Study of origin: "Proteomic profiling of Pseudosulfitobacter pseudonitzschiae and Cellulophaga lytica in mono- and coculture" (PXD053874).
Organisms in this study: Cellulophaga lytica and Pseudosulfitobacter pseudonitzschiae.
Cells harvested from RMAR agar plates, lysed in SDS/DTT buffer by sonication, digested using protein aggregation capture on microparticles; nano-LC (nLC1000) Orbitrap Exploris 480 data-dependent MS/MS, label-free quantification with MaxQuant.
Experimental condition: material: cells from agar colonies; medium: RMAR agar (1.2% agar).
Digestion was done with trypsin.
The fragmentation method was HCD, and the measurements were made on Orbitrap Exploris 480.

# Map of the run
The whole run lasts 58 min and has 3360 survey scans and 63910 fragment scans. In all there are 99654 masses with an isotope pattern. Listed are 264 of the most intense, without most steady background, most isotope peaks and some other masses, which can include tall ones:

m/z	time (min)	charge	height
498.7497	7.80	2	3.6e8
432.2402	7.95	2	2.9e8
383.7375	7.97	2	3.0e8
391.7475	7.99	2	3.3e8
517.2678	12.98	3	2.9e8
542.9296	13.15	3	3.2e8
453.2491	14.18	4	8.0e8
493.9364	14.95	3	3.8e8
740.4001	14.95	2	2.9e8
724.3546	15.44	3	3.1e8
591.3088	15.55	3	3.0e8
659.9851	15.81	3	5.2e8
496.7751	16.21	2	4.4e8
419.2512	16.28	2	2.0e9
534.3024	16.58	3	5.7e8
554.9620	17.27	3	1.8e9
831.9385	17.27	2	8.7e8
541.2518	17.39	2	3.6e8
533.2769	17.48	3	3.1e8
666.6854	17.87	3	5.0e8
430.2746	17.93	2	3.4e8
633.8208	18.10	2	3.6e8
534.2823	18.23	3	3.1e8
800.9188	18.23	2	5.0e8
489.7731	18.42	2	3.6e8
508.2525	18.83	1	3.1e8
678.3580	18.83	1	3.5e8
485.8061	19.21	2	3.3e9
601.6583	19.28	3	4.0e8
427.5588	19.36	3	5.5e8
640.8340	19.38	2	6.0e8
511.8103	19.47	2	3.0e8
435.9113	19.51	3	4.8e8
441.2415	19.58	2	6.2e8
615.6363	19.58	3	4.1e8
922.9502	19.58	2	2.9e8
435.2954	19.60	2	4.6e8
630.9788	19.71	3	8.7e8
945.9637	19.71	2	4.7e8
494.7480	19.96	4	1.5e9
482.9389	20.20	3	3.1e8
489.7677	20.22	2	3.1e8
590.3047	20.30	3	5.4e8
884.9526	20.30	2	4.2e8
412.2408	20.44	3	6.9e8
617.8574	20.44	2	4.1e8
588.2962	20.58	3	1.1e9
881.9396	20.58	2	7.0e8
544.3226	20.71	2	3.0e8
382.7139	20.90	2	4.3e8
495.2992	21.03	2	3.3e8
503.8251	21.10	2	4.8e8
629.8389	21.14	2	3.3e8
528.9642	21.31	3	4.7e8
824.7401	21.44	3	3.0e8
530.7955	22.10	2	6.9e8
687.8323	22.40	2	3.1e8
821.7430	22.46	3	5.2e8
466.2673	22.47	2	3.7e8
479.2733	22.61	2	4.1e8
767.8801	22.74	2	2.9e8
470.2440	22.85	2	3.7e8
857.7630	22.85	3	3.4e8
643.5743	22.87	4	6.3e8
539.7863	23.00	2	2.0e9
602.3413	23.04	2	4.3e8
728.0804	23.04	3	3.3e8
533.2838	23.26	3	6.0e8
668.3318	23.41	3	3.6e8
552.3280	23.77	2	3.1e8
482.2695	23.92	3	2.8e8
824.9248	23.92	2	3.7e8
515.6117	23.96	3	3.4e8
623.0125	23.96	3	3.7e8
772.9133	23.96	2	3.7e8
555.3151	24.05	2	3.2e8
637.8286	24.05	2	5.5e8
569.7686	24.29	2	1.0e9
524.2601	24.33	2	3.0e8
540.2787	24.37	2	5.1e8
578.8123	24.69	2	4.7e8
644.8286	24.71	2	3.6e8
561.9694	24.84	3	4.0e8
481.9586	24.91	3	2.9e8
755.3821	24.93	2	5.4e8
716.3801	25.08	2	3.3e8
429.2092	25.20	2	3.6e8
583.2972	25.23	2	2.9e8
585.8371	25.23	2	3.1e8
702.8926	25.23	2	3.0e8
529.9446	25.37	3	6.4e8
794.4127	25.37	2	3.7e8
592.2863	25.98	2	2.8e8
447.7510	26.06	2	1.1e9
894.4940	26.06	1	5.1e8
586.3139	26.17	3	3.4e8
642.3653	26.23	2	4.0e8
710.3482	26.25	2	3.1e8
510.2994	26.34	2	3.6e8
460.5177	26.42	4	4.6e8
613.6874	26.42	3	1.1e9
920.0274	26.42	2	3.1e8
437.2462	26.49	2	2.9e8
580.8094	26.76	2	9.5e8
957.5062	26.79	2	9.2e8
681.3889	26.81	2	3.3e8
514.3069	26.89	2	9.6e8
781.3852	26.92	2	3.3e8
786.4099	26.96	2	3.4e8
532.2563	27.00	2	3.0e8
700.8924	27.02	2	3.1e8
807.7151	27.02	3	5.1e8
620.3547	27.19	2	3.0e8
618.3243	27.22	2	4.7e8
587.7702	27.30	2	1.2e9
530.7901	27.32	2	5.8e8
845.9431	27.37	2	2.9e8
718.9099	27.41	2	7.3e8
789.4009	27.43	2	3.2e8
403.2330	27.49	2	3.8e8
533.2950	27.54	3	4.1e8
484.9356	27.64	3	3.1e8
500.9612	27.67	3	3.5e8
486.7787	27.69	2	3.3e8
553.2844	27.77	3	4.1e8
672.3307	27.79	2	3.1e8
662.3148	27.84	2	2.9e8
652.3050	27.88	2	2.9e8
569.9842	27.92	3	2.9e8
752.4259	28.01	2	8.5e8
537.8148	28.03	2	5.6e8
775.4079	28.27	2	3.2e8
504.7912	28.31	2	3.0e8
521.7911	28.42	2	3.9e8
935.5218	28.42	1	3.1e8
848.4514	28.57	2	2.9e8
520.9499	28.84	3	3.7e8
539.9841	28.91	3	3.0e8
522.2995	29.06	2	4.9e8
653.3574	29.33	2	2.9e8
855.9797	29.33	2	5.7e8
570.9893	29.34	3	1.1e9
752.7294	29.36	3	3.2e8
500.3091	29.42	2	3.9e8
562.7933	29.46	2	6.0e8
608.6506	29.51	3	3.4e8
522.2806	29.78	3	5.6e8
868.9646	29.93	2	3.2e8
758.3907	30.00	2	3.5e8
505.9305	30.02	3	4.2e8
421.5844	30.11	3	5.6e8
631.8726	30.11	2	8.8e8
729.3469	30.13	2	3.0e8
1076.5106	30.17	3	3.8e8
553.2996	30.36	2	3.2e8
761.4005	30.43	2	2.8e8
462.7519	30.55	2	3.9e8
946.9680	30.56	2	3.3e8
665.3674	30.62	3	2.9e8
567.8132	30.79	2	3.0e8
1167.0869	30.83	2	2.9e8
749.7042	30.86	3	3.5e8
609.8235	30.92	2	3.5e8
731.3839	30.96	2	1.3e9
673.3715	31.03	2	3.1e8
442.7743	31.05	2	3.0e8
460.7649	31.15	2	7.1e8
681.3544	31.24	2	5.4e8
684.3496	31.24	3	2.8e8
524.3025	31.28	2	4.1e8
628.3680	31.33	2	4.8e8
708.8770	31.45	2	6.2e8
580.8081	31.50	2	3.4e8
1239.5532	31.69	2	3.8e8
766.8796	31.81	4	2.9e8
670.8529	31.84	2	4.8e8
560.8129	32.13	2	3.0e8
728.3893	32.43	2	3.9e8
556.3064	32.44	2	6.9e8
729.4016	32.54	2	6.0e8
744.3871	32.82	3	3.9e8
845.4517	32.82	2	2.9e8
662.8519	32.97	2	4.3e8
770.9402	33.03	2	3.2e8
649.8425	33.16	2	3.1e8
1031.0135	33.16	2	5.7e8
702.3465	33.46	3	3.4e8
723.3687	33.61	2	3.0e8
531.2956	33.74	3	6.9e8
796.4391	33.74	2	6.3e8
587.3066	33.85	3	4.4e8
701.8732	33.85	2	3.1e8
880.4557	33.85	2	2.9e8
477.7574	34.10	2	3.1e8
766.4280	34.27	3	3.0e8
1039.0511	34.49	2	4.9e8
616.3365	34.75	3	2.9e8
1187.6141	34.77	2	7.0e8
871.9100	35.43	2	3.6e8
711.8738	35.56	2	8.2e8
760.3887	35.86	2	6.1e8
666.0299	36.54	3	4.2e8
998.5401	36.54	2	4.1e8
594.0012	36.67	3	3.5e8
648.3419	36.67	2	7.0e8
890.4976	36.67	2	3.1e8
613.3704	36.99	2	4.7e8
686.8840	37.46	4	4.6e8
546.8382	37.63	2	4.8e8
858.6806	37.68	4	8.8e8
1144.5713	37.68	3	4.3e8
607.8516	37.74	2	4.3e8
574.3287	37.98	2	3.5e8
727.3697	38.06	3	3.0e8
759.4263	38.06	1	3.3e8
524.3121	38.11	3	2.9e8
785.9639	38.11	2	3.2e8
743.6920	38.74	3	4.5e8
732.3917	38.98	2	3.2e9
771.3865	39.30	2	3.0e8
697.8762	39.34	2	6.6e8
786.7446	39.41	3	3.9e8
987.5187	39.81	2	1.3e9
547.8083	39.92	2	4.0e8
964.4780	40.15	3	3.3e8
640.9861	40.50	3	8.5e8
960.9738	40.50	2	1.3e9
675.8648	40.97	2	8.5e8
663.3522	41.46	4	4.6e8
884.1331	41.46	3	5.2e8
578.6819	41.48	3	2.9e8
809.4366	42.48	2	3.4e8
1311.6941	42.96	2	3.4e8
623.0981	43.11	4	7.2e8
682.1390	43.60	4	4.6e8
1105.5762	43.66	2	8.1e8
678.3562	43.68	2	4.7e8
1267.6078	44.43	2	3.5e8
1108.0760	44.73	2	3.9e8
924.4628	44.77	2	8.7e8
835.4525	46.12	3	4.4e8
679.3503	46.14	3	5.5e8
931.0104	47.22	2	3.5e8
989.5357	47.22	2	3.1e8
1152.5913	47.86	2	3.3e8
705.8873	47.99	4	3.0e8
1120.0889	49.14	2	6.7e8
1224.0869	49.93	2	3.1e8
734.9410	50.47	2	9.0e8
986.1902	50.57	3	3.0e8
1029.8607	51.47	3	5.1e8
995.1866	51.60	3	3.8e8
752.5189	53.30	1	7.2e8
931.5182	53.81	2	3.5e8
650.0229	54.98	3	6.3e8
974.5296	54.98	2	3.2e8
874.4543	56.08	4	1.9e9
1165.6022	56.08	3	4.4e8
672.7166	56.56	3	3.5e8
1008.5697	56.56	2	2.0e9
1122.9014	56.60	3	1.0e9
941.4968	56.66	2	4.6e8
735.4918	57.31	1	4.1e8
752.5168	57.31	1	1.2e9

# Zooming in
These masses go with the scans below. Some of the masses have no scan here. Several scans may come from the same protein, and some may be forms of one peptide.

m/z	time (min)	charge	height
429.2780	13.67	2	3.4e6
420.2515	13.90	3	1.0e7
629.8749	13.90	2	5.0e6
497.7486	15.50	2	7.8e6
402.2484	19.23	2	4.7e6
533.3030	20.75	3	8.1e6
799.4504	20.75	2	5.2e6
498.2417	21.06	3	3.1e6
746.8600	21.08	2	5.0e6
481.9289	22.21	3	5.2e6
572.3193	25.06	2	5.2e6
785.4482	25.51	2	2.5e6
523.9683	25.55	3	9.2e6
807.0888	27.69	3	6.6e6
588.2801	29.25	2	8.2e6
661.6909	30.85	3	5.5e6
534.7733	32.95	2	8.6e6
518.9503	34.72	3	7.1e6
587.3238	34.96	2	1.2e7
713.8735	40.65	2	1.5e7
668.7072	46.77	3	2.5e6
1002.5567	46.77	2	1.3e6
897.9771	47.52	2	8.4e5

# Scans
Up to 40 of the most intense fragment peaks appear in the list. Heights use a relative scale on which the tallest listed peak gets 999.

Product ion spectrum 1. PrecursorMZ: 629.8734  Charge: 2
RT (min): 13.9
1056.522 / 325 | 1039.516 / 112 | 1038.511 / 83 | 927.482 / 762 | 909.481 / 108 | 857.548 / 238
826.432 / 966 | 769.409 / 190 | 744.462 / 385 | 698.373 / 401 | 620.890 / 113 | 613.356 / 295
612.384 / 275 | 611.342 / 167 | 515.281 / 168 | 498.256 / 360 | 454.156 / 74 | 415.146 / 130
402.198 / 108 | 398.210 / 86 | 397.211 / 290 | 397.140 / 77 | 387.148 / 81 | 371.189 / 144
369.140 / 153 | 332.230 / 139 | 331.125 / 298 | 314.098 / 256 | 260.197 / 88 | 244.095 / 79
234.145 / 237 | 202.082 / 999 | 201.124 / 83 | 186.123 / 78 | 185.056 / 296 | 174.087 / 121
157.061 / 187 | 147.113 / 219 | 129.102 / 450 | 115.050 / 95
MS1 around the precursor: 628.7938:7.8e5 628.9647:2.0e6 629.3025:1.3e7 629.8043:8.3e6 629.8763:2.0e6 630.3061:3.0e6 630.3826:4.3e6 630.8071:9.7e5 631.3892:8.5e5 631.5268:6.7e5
Assignments: 147.113 y1 | 332.230 y3 | 744.462 y7 | 857.548 y8 | 402.198 b4 | 515.281 b5 | 129.102 y1-H2O | 498.256 b5-NH3 | 611.342 b6-NH3
Likeliest peptide: TGDKILAIDGKK (high)
Looks chimeric with: SNETGASLTYSK/2 at m/z 629.30, with 202.082 b2 | 234.145 y2 | 331.125 b3 | 397.211 y3 | 698.373 y6 | 769.409 y7 | 826.432 y8 | 927.482 y9 | 1056.522 y10

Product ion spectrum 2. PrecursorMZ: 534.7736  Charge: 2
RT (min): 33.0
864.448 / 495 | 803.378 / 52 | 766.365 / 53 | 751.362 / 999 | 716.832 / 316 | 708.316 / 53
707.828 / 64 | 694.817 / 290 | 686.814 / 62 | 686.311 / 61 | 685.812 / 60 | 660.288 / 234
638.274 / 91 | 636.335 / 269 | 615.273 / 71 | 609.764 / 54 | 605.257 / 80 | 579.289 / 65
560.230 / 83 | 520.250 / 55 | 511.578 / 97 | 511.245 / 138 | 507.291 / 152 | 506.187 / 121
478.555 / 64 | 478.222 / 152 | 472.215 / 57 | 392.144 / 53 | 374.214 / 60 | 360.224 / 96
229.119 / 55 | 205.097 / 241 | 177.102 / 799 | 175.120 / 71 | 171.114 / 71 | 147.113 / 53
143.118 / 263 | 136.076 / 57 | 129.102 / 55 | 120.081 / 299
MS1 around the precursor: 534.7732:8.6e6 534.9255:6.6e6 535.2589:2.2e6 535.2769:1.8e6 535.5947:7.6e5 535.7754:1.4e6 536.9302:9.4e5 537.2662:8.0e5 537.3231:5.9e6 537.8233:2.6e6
Assignments: 147.113 y1 | 636.335 y5 | 864.448 y7 | 205.097 b2 | 129.102 y1-H2O | 177.102 a2 | 120.081 immonium F
Likeliest peptide: FGVENLFDK (very low)

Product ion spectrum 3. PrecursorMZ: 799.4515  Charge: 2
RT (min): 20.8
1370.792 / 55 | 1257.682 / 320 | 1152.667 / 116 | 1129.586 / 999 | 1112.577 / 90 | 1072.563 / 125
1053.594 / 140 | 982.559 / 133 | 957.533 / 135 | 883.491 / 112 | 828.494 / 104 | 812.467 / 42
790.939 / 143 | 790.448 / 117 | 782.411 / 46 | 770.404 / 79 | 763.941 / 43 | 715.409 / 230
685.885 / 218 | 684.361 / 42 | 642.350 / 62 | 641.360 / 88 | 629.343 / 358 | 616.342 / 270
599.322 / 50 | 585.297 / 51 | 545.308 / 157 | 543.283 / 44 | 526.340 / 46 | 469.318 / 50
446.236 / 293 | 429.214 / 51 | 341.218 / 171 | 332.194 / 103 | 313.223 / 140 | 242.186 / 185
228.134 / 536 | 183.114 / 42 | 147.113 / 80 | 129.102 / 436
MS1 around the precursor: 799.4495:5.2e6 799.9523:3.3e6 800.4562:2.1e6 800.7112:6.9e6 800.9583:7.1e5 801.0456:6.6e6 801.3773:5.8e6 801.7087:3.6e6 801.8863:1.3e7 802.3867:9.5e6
Assignments: 147.113 y1 | 332.194 y3 | 446.236 y4 | 545.308 y5 | 616.342 y6 | 715.409 y7 | 828.494 y8 | 957.533 y9 | 1072.563 y10 | 1129.586 y11 | 1257.682 y12 | 629.343 y12++ | 685.885 y13++ | 228.134 b3 | 341.218 b4 | 469.318 b5 | 526.340 b6 | 641.360 b7 | 770.404 b8 | 883.491 b9 | 982.559 b10 | 1053.594 b11 | 1152.667 b12 | 129.102 y1-H2O | 429.214 y4-NH3 | 313.223 a4 | 790.448 precursor-H2O++ | 790.939 precursor-NH3++ | 242.186 int(LK)
Likeliest peptide: AGVLKGDEIVAVNGQK (very high)

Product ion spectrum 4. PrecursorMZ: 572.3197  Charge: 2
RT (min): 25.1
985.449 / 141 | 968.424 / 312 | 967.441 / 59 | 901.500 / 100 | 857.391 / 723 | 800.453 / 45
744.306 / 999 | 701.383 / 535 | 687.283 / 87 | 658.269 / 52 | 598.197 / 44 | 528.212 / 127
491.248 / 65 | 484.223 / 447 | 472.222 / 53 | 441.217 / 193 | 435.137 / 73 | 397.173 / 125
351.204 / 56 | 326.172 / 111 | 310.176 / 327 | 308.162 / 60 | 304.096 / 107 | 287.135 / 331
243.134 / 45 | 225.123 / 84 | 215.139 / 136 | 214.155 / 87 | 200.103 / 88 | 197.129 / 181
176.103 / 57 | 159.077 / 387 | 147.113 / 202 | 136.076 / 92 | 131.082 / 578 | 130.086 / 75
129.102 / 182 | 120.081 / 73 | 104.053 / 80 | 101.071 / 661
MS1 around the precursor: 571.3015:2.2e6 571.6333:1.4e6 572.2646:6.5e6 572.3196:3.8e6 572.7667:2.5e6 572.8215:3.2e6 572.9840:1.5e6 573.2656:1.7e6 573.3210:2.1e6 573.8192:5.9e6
Assignments: 147.113 y1 | 491.248 y5 | 701.383 y7 | 800.453 y8 | 901.500 y9 | 243.134 b2 | 129.102 y1-H2O | 130.086 y1-NH3 | 225.123 b2-H2O | 326.172 b3-H2O | 215.139 a2
Likeliest peptide: EITVPLSAEGK (very high)
Looks chimeric with: SAQLGDMMYK/2 at m/z 572.26, with 159.077 b2 | 287.135 b3 | 310.176 y2 | 441.217 y3 | 687.283 y5 | 744.306 y6 | 857.391 y7 | 985.449 y8

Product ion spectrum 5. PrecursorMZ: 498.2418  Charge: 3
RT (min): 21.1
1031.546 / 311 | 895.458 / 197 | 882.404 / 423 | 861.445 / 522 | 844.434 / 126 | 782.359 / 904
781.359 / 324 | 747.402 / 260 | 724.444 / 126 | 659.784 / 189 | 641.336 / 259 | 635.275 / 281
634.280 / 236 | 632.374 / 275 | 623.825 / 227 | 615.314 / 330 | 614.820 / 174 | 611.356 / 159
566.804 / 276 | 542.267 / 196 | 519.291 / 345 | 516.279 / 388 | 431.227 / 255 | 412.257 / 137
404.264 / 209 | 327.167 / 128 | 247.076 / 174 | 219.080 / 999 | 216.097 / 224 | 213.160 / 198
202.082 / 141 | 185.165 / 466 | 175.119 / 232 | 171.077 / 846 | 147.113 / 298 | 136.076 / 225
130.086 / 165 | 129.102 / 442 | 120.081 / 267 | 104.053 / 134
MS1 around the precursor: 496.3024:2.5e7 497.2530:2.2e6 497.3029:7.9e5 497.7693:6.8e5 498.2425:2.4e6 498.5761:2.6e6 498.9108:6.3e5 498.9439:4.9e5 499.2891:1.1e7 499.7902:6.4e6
Assignments: 175.119 y1 | 404.264 y3 | 519.291 y4 | 632.374 y5 | 747.402 y6 | 861.445 y7 | 431.227 y7++ | 1031.546 y9 | 516.279 y9++ | 566.804 y10++ | 623.825 y11++ | 247.076 b2 | 614.820 y11-H2O++ | 615.314 y11-NH3++ | 219.080 a2 | 216.097 int(NT) | 104.053 immonium M
Likeliest peptide: DMNTGLNDLDTKR (very high)

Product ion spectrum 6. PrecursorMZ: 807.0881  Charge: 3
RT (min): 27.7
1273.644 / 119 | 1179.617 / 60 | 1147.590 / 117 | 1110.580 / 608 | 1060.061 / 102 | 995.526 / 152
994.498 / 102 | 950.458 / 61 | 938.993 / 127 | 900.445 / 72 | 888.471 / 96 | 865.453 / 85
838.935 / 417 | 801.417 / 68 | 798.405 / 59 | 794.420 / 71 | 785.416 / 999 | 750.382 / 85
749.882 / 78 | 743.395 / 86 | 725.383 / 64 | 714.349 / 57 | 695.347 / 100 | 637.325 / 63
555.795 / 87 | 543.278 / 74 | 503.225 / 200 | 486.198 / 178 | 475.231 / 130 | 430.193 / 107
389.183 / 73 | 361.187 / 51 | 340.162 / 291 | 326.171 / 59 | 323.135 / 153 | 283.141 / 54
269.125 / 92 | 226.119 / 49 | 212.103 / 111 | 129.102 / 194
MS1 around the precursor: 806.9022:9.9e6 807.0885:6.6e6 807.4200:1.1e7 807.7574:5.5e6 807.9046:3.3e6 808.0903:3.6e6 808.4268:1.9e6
Assignments: 695.347 y6 | 794.420 y7 | 865.453 y8 | 994.498 y9 | 1179.617 y11 | 838.935 y16++ | 888.471 y17++ | 938.993 y18++ | 1060.061 y20++ | 430.193 b4 | 543.278 b5 | 743.395 b7 | 283.141 b3-H2O | 725.383 b7-H2O | 801.417 precursor-NH3+++
Likeliest peptide: DGKEITVPLSAEGKEAVFSTQGR (high)
Looks chimeric with: NPGAYPIDPPTSLDR/2 at m/z 806.90, with 212.103 b2 | 269.125 b3 | 340.162 b4 | 503.225 b5 | 785.416 y7 | 900.445 y8 | 1110.580 y10 | 1273.644 y11

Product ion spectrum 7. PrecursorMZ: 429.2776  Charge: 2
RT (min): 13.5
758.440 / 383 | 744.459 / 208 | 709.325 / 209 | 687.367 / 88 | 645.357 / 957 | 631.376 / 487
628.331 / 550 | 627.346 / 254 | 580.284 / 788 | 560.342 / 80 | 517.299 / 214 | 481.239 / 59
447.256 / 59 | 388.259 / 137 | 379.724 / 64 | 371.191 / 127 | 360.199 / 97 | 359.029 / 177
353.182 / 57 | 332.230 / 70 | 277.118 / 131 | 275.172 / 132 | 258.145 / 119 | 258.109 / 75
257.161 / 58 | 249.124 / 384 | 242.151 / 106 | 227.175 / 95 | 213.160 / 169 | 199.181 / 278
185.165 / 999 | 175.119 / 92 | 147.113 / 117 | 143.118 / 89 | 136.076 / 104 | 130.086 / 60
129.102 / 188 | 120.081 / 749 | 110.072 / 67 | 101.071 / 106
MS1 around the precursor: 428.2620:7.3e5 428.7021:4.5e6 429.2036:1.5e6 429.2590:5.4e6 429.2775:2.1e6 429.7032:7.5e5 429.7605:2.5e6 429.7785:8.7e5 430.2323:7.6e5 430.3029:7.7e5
Relative to scan 1, the neutral mass is about 401.19 Da lighter. Shared peaks include that scan's y1, y3 and y7.
Assignments: 147.113 y1 | 332.230 y3 | 447.256 y4 | 560.342 y5 | 631.376 y6 | 744.459 y7 | 227.175 b2 | 129.102 y1-H2O | 130.086 y1-NH3 | 199.181 a2
Likeliest peptide: ILAIDGKK (very high)

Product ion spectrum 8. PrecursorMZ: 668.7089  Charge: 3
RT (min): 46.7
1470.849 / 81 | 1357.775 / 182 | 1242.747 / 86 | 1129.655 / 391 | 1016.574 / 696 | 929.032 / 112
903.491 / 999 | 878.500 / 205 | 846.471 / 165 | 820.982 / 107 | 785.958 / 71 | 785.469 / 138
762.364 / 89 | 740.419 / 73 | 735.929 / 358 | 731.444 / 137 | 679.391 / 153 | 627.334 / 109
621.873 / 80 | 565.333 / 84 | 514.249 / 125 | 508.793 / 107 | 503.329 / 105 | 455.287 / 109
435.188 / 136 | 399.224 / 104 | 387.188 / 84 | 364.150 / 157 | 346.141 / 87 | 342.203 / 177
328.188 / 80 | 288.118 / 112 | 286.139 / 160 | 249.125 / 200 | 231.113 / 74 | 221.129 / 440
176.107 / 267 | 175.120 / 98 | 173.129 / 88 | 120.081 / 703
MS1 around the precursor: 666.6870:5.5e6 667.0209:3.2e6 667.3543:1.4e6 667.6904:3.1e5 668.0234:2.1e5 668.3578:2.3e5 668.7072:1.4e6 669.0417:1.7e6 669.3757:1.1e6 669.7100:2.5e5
Assignments: 175.120 y1 | 503.329 y4 | 731.444 y6 | 846.471 y7 | 903.491 y8 | 1016.574 y9 | 508.793 y9++ | 1129.655 y10 | 565.333 y10++ | 1242.747 y11 | 621.873 y11++ | 1357.775 y12 | 679.391 y12++ | 1470.849 y13 | 735.929 y13++ | 785.469 y14++ | 820.982 y15++ | 878.500 y16++ | 929.032 y17++ | 249.125 b2 | 364.150 b3 | 435.188 b4 | 762.364 b7 | 231.113 b2-H2O | 346.141 b3-H2O | 221.129 a2 | 286.139 int(DAV) | 288.118 int(TDA) | 328.188 int(VLD) | 342.203 int(LDI) | 387.188 int(TDAV) | 399.224 int(DAVL) | 455.287 int(LDII) | 120.081 immonium F
Likeliest peptide: FTDAVLDIILGDEVTVKR (very high)

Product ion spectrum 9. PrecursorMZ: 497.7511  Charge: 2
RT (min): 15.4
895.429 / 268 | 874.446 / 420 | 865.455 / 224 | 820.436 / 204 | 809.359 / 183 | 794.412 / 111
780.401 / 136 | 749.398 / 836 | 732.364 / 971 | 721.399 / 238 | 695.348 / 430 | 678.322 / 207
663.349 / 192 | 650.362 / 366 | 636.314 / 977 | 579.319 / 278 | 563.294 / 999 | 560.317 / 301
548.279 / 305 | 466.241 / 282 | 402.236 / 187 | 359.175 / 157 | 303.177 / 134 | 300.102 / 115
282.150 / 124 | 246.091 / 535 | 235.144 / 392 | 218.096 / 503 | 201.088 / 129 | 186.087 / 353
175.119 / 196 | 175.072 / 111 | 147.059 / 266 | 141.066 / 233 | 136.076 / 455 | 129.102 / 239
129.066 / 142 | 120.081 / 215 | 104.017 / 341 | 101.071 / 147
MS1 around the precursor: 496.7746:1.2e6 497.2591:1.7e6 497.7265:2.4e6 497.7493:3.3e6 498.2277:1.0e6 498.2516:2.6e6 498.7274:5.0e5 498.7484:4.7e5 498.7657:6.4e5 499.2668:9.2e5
Against scan 6, the neutral mass is about 1424.75 Da lighter. Recurring here: that scan's y6, y7 and y8.
Assignments: 175.119 y1 | 548.279 y5 | 695.348 y6 | 794.412 y7 | 865.455 y8 | 201.088 b2 | 678.322 y6-NH3 | 101.071 immonium Q | 120.081 immonium F
Likeliest peptide: EAVFSTQGR (very high)
Looks chimeric with: GAGSAALYGAR/2 at m/z 497.26, with 129.066 b2 | 186.087 b3 | 303.177 y3 | 466.241 y4 | 650.362 y6 | 721.399 y7

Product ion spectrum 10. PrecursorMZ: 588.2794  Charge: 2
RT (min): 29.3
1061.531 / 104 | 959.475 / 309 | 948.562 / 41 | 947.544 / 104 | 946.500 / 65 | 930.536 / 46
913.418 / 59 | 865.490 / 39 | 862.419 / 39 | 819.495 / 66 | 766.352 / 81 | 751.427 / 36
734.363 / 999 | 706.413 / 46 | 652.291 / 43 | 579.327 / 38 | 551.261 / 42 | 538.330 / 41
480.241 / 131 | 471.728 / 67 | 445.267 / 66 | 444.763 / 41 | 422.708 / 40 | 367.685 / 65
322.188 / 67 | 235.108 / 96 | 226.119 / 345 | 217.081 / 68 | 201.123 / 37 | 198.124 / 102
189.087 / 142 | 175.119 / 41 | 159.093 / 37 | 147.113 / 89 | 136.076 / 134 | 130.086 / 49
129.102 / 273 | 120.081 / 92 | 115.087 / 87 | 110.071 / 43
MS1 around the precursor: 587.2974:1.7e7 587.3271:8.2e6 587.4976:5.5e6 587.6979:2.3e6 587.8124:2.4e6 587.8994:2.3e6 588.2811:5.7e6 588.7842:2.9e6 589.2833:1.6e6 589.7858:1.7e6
Assignments: 175.119 y1 | 322.188 y2 | 734.363 y5 | 367.685 y5++ | 862.419 y6 | 959.475 y7 | 480.241 y7++ | 217.081 b2 | 422.708 y6-H2O++ | 471.728 y7-NH3++ | 189.087 a2 | 198.124 int(PQ-CO) | 226.119 int(PQ) | 120.081 immonium F | 159.093 immonium W
Likeliest peptide: SEPQPWEFR (very high)

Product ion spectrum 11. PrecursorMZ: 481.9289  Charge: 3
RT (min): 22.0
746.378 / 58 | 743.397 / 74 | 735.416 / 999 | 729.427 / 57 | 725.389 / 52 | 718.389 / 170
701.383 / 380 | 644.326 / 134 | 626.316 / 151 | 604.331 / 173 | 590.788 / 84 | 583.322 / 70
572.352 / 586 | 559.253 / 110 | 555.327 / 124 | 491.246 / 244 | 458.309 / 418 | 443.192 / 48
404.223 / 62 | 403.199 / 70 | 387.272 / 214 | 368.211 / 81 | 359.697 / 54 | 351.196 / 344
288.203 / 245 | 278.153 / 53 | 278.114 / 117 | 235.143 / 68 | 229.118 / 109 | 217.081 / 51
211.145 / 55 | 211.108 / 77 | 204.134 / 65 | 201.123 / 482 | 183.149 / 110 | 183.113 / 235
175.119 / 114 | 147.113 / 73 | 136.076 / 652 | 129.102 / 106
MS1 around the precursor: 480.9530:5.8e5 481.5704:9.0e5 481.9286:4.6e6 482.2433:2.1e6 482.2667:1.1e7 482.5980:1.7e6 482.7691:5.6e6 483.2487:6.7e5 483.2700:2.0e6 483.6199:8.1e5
Relative to scan 4, the neutral mass is about 300.14 Da heavier. Recurring here: scan 4's y1, y5 and y7.
Assignments: 147.113 y1 | 204.134 y2 | 491.246 y5 | 604.331 y6 | 701.383 y7 | 351.196 y7++ | 644.326 b6 | 743.397 b7 | 129.102 y1-H2O | 626.316 b6-H2O | 725.389 b7-H2O
Likeliest peptide: DGKEITVPLSAEGK (high)
Looks chimeric with: EVYNAVLR/2 at m/z 482.27, with 175.119 y1 | 229.118 b2 | 288.203 y2 | 387.272 y3 | 458.309 y4 | 572.352 y5 | 735.416 y6

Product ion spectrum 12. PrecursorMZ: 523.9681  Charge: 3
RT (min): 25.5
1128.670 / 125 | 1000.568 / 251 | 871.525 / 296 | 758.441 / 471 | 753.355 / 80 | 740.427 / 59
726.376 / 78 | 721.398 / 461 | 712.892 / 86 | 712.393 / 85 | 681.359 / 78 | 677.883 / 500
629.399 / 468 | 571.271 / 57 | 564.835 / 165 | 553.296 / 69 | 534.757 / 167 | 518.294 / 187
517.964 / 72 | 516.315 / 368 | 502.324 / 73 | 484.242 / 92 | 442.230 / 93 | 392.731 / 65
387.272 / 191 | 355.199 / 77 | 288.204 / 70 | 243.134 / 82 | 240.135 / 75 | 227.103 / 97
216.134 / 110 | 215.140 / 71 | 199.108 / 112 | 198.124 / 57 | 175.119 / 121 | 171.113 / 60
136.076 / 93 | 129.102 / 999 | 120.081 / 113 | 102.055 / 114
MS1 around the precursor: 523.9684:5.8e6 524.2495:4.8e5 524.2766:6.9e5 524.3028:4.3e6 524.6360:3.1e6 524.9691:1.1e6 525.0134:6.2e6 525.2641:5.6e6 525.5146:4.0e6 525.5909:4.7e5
Assignments: 175.119 y1 | 288.204 y2 | 387.272 y3 | 516.315 y4 | 629.399 y5 | 758.441 y6 | 871.525 y7 | 1000.568 y8 | 1128.670 y9 | 564.835 y9++ | 677.883 y11++ | 721.398 y12++ | 216.134 b2 | 442.230 b4 | 740.427 y6-H2O | 712.393 y12-H2O++ | 712.892 y12-NH3++ | 198.124 b2-H2O | 199.108 b2-NH3 | 553.296 b5-NH3 | 681.359 b6-H2O | 517.964 precursor-H2O+++ | 518.294 precursor-NH3+++ | 215.140 int(EI-CO) | 227.103 int(PE) | 243.134 int(EI) | 355.199 int(PEK) | 484.242 int(PEKE) | 102.055 immonium E
Likeliest peptide: KSPEKEIELEVLR (very high)

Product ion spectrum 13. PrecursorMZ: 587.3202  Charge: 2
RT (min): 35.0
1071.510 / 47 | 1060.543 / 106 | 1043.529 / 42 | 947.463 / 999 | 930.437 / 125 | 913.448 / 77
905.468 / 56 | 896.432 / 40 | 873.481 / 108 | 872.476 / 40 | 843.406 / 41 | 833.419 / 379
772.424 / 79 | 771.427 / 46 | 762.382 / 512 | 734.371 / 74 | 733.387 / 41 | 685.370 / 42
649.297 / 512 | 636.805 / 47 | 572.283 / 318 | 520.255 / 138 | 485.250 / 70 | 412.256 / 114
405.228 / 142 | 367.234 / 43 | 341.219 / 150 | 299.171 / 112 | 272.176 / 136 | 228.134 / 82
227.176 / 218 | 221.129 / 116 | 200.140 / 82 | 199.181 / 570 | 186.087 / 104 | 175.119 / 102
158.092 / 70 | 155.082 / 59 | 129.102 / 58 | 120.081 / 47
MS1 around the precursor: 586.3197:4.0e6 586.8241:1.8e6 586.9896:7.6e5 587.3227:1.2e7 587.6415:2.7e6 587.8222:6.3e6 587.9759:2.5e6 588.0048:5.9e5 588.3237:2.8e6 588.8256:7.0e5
Assignments: 175.119 y1 | 405.228 y3 | 520.255 y4 | 649.297 y5 | 762.382 y6 | 833.419 y7 | 947.463 y8 | 1060.543 y9 | 227.176 b2 | 341.219 b3 | 412.256 b4 | 158.092 y1-NH3 | 930.437 y8-NH3 | 1043.529 y9-NH3 | 199.181 a2 | 186.087 int(NA) | 200.140 int(LN-CO) | 228.134 int(LN) | 299.171 int(LNA)
Likeliest peptide: LLNAIEDVMR (very high)

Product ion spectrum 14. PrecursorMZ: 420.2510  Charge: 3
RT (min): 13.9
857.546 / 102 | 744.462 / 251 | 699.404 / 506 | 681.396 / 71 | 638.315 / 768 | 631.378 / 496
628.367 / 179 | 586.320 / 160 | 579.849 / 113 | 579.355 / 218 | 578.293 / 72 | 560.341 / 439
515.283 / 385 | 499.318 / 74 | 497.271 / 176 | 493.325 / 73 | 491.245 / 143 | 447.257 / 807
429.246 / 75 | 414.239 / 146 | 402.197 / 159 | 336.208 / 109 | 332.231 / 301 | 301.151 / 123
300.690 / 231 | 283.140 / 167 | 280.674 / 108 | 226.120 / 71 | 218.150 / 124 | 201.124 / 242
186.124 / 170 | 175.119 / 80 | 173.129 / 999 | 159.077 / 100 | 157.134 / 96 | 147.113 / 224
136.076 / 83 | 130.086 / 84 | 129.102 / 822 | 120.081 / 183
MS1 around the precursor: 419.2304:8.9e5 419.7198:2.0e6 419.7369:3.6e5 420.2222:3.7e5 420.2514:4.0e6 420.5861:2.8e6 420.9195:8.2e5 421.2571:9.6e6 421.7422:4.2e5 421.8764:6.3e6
The same neutral mass as scan 1, in a different charge state and at about the same time. Shared peaks include scan 1's b4, b5, y1, y3, y7 and y8.
Assignments: 147.113 y1 | 332.231 y3 | 447.257 y4 | 560.341 y5 | 280.674 y5++ | 631.378 y6 | 744.462 y7 | 857.546 y8 | 493.325 y9++ | 579.355 y11++ | 159.077 b2 | 402.197 b4 | 515.283 b5 | 628.367 b6 | 699.404 b7 | 129.102 y1-H2O | 130.086 y1-NH3 | 429.246 y4-H2O | 497.271 b5-H2O | 681.396 b7-H2O | 186.124 int(GK) | 301.151 int(GDK) | 414.239 int(GDKI)
Likeliest peptide: TGDKILAIDGKK (very high)

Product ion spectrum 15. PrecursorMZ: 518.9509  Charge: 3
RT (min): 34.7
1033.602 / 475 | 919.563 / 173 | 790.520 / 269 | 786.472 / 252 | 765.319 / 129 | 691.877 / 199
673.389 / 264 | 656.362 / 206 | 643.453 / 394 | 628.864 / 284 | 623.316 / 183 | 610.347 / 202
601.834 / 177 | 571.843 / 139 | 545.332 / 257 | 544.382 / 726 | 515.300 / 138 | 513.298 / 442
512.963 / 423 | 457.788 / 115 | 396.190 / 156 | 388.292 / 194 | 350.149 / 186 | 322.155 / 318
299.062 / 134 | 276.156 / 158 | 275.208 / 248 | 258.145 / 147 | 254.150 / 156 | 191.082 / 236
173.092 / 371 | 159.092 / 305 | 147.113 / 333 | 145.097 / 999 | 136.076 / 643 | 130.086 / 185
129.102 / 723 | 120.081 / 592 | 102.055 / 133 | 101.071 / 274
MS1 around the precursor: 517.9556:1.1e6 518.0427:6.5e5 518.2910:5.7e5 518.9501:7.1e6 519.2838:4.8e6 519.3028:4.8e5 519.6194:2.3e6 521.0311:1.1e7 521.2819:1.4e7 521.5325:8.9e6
Assignments: 147.113 y1 | 275.208 y2 | 388.292 y3 | 544.382 y5 | 643.453 y6 | 790.520 y7 | 919.563 y8 | 1033.602 y9 | 610.347 y10++ | 691.877 y11++ | 173.092 b2 | 765.319 b6 | 129.102 y1-H2O | 130.086 y1-NH3 | 601.834 y10-NH3++ | 145.097 a2 | 322.155 int(YW-CO) | 350.149 int(YW) | 102.055 immonium E | 120.081 immonium F | 136.076 immonium Y | 159.092 immonium W
Likeliest peptide: TAYWNEFVGVIKK (very high)

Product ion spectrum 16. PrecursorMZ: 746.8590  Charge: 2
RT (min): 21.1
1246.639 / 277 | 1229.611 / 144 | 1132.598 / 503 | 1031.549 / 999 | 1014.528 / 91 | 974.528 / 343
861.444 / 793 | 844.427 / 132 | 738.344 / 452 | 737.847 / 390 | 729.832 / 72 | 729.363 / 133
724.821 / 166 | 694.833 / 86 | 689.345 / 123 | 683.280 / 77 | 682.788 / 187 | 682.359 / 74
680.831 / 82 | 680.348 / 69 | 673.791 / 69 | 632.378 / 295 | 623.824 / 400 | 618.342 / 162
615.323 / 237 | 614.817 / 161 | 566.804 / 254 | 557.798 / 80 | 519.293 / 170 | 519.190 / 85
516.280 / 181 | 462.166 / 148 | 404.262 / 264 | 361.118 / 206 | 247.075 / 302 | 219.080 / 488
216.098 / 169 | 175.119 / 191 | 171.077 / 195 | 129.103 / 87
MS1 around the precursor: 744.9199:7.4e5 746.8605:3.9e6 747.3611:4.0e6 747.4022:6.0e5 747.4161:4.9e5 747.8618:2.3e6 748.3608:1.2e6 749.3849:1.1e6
Same neutral mass as scan 5, in a different charge state and at about the same time. Recurring here: that scan's y3, y4, y5, y7, y9, y9++, y10++ and y11++.
Assignments: 175.119 y1 | 404.262 y3 | 519.293 y4 | 632.378 y5 | 861.444 y7 | 974.528 y8 | 1031.549 y9 | 516.280 y9++ | 1132.598 y10 | 566.804 y10++ | 1246.639 y11 | 623.824 y11++ | 689.345 y12++ | 247.075 b2 | 361.118 b3 | 462.166 b4 | 519.190 b5 | 1014.528 y9-NH3 | 557.798 y10-H2O++ | 1229.611 y11-NH3 | 614.817 y11-H2O++ | 680.831 y12-NH3++ | 219.080 a2 | 737.847 precursor-H2O++ | 738.344 precursor-NH3++ | 216.098 int(NT) | 615.323 y11-H2O++ 13C
Likeliest peptide: DMNTGLNDLDTKR (very high)

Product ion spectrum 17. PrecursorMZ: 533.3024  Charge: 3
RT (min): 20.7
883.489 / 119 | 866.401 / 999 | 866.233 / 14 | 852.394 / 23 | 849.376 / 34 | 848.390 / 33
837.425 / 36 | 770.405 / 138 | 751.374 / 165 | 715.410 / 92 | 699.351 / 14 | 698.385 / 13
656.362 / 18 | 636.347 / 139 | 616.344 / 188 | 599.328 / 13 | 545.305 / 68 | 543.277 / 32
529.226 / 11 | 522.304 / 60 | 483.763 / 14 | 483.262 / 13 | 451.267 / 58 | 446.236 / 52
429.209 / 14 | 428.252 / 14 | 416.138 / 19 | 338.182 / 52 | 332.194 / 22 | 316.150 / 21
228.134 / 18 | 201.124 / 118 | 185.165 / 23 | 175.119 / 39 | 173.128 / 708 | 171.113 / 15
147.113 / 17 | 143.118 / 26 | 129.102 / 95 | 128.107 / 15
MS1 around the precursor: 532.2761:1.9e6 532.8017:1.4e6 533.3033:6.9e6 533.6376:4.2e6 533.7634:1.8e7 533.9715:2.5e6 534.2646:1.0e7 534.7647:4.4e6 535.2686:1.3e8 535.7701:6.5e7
Same neutral mass as scan 3, in a different charge state and at about the same time. The peaks in common include that scan's b8, b9, y1, y3, y4, y5, y6 and y7.
Assignments: 147.113 y1 | 332.194 y3 | 446.236 y4 | 545.305 y5 | 616.344 y6 | 715.410 y7 | 228.134 b3 | 770.405 b8 | 883.489 b9 | 129.102 y1-H2O | 429.209 y4-NH3 | 698.385 y7-NH3
Likeliest peptide: AGVLKGDEIVAVNGQK (very high)

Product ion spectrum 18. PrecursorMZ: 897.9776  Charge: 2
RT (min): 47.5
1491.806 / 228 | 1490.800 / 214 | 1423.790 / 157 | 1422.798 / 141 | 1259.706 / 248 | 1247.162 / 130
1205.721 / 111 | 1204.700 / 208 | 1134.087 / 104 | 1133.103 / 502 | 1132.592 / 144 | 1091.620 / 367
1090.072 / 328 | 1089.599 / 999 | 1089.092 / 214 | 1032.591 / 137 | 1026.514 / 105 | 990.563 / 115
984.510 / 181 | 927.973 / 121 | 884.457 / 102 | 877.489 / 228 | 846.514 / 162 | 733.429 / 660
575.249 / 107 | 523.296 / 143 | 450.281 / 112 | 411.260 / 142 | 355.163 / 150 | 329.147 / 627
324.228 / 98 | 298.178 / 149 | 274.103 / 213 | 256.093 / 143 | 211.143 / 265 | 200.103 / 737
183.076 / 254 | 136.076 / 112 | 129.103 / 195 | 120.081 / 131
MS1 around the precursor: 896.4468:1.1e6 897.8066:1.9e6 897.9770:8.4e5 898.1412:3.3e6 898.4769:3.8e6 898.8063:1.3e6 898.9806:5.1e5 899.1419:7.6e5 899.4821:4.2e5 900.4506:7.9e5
Assignments: 523.296 y5 | 733.429 y7 | 846.514 y8 | 1032.591 y9 | 1089.599 y10 | 1259.706 y12 | 1422.798 y13 | 274.103 b3 | 129.103 y1-H2O | 256.093 b3-H2O | 355.163 b4-H2O | 575.249 b6-H2O | 324.228 int(LPL) | 136.076 immonium Y | 1423.790 y13 13C
Likeliest peptide: GDTVYGIGWLPLGGYVK (very high)

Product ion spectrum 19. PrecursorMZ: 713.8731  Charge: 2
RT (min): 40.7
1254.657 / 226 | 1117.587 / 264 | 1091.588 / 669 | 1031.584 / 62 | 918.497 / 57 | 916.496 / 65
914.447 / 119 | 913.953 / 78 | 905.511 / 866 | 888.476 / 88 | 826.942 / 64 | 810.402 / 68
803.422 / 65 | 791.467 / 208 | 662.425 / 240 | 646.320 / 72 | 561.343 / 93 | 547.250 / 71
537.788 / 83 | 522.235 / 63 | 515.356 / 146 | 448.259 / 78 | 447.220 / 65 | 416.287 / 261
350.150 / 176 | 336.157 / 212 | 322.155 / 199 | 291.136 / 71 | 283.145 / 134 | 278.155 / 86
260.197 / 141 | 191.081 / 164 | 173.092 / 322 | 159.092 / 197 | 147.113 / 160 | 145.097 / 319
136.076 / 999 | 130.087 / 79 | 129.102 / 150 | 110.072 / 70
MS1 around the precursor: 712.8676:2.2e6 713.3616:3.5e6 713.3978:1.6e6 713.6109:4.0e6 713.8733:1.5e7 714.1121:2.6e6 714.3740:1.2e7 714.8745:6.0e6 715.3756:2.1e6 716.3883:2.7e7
Relative to scan 15, this peptide measures about 128.10 Da lighter. Recurring here: scan 15's b2 and y1. Moved by the same mass: that scan's y3 to 260.197 (y2 here), y5 to 416.287 (y4 here), y6 to 515.356 (y5 here), y7 to 662.425 (y6 here), y8 to 791.467 (y7 here).
Assignments: 147.113 y1 | 260.197 y2 | 416.287 y4 | 515.356 y5 | 662.425 y6 | 791.467 y7 | 905.511 y8 | 1091.588 y9 | 1254.657 y10 | 173.092 b2 | 336.157 b3 | 522.235 b4 | 129.102 y1-H2O | 130.087 y1-NH3 | 888.476 y8-NH3 | 537.788 y9-NH3++ | 145.097 a2 | 322.155 int(YW-CO) | 350.150 int(YW) | 136.076 immonium Y | 159.092 immonium W
Likeliest peptide: TAYWNEFVGVIK (very high)

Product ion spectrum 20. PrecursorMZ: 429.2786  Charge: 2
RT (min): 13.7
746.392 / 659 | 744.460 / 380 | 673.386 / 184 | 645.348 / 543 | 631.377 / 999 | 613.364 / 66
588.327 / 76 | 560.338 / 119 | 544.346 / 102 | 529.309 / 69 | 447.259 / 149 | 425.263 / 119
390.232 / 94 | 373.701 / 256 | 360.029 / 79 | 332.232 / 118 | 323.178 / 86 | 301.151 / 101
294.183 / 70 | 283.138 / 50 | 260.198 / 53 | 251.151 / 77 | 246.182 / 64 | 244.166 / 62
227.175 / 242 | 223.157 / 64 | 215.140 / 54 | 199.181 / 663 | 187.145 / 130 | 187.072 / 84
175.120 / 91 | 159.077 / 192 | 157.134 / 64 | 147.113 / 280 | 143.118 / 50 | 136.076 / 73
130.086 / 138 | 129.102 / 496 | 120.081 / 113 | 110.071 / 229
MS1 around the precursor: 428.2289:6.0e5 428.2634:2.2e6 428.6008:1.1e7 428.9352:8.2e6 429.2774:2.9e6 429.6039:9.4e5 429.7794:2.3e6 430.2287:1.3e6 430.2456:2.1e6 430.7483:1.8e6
The same precursor as scan 7 and at about the same time. Shared peaks include scan 7's b2, y1, y3, y4, y5, y6 and y7.
Assignments: 147.113 y1 | 332.232 y3 | 447.259 y4 | 560.338 y5 | 631.377 y6 | 744.460 y7 | 227.175 b2 | 129.102 y1-H2O | 130.086 y1-NH3 | 613.364 y6-H2O | 199.181 a2 | 301.151 int(DGK)
Likeliest peptide: ILAIDGKK (very high)

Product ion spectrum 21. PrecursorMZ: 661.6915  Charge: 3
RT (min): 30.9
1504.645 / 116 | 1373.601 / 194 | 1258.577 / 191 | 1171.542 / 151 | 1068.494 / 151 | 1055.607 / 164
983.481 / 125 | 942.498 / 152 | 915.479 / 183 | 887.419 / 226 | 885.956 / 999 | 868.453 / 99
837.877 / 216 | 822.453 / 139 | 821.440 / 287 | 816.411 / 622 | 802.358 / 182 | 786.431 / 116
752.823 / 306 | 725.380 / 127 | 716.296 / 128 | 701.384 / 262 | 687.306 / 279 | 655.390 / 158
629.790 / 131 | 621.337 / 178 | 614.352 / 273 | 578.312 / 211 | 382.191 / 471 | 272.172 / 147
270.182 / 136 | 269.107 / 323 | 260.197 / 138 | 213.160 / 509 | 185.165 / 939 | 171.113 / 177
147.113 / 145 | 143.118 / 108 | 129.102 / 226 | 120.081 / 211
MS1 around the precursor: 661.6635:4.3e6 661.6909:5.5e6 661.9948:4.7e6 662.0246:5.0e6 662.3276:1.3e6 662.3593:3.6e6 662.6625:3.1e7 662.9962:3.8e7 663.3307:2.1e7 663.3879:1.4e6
Assignments: no ion series assigned
Likeliest peptide: unknown
Seems to contain ions of: MHIPVFGNGDVDSPEAAVK/3 at m/z 661.66, with 147.113 y1 | 269.107 b2 | 382.191 b3 | 578.312 b5 | 614.352 y6 | 701.384 y7 | 725.380 b6 | 816.411 y8 | 915.479 y9 | 1068.494 b10

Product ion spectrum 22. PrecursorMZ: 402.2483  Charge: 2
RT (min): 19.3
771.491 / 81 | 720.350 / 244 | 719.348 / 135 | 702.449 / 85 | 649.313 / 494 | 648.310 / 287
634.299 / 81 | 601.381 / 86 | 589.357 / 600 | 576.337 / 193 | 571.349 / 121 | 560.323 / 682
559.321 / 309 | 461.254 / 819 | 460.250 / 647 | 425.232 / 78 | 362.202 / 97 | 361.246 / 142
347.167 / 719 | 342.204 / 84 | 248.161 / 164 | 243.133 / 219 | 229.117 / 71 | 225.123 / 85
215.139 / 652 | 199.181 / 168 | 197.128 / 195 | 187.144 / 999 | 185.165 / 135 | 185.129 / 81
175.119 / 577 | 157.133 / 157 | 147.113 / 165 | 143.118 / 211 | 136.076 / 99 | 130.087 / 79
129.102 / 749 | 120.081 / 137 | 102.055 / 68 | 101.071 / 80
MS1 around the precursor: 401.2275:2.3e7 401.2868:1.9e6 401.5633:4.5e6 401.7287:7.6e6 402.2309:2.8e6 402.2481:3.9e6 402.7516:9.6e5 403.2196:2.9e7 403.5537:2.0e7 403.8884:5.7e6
Assignments: 147.113 y1 | 248.161 y2 | 361.246 y3 | 589.357 y5 | 702.449 y6 | 215.139 b2 | 129.102 y1-H2O | 130.087 y1-NH3 | 571.349 y5-H2O | 197.128 b2-H2O | 187.144 a2 | 102.055 immonium E
Likeliest peptide: TIEVLTK (very high)
Looks chimeric with: ELVIGDR/2 at m/z 401.23, with 175.119 y1 | 243.133 b2 | 342.204 b3 | 347.167 y3 | 460.250 y4 | 559.321 y5

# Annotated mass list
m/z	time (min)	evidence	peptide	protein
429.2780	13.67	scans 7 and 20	ILAIDGKK	Zinc metalloprotease (F0RAB6)
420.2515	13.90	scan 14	TGDKILAIDGKK	Zinc metalloprotease (F0RAB6)
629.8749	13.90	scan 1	TGDKILAIDGKK	Zinc metalloprotease (F0RAB6)
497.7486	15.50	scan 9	EAVFSTQGR	Zinc metalloprotease (F0RAB6)
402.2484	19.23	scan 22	TIEVLTK	Zinc metalloprotease (F0RAB6)
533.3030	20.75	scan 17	AGVLKGDEIVAVNGQK	Zinc metalloprotease (F0RAB6)
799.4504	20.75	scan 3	AGVLKGDEIVAVNGQK	Zinc metalloprotease (F0RAB6)
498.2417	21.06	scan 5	DMNTGLNDLDTKR	DUF4136 domain-containing protein (F0REG1)
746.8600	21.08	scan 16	DMNTGLNDLDTKR	DUF4136 domain-containing protein (F0REG1)
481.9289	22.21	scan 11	DGKEITVPLSAEGK	Zinc metalloprotease (F0RAB6)
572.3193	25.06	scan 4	EITVPLSAEGK	Zinc metalloprotease (F0RAB6)
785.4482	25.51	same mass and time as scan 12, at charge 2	KSPEKEIELEVLR	Zinc metalloprotease (F0RAB6)
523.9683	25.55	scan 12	KSPEKEIELEVLR	Zinc metalloprotease (F0RAB6)
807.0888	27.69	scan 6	DGKEITVPLSAEGKEAVFSTQGR	Zinc metalloprotease (F0RAB6)
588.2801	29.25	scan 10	SEPQPWEFR	Zinc metalloprotease (F0RAB6)
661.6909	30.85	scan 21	unlabelled	-
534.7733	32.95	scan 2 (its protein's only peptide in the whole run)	FGVENLFDK (only a guess)	tdhA, if the peptide is right (rests on one peptide)
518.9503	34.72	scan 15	TAYWNEFVGVIKK	Zinc metalloprotease (F0RAB6)
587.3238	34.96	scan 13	LLNAIEDVMR	DUF4136 domain-containing protein (F0REG1)
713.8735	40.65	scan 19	TAYWNEFVGVIK	Zinc metalloprotease (F0RAB6)
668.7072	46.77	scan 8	FTDAVLDIILGDEVTVKR	Zinc metalloprotease (F0RAB6)
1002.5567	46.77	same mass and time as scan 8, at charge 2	FTDAVLDIILGDEVTVKR	Zinc metalloprotease (F0RAB6)
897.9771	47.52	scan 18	GDTVYGIGWLPLGGYVK	Zinc metalloprotease (F0RAB6)

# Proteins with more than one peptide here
- Scans 1, 3, 4, 6, 7, 8, 9, 10, 11, 12, 14, 15, 17, 18, 19, 20 and 22: 14 peptides of Zinc metalloprotease (Celly_1636, F0RAB6). These scans cover residues 55-71, 87-95, 155-166, 170-210, 233-273 and 318-324 of its 438 residues.
- Scans 5, 13 and 16: 2 peptides of DUF4136 domain-containing protein (Celly_2115, F0REG1). These scans cover residues 42-64 of its 174 residues.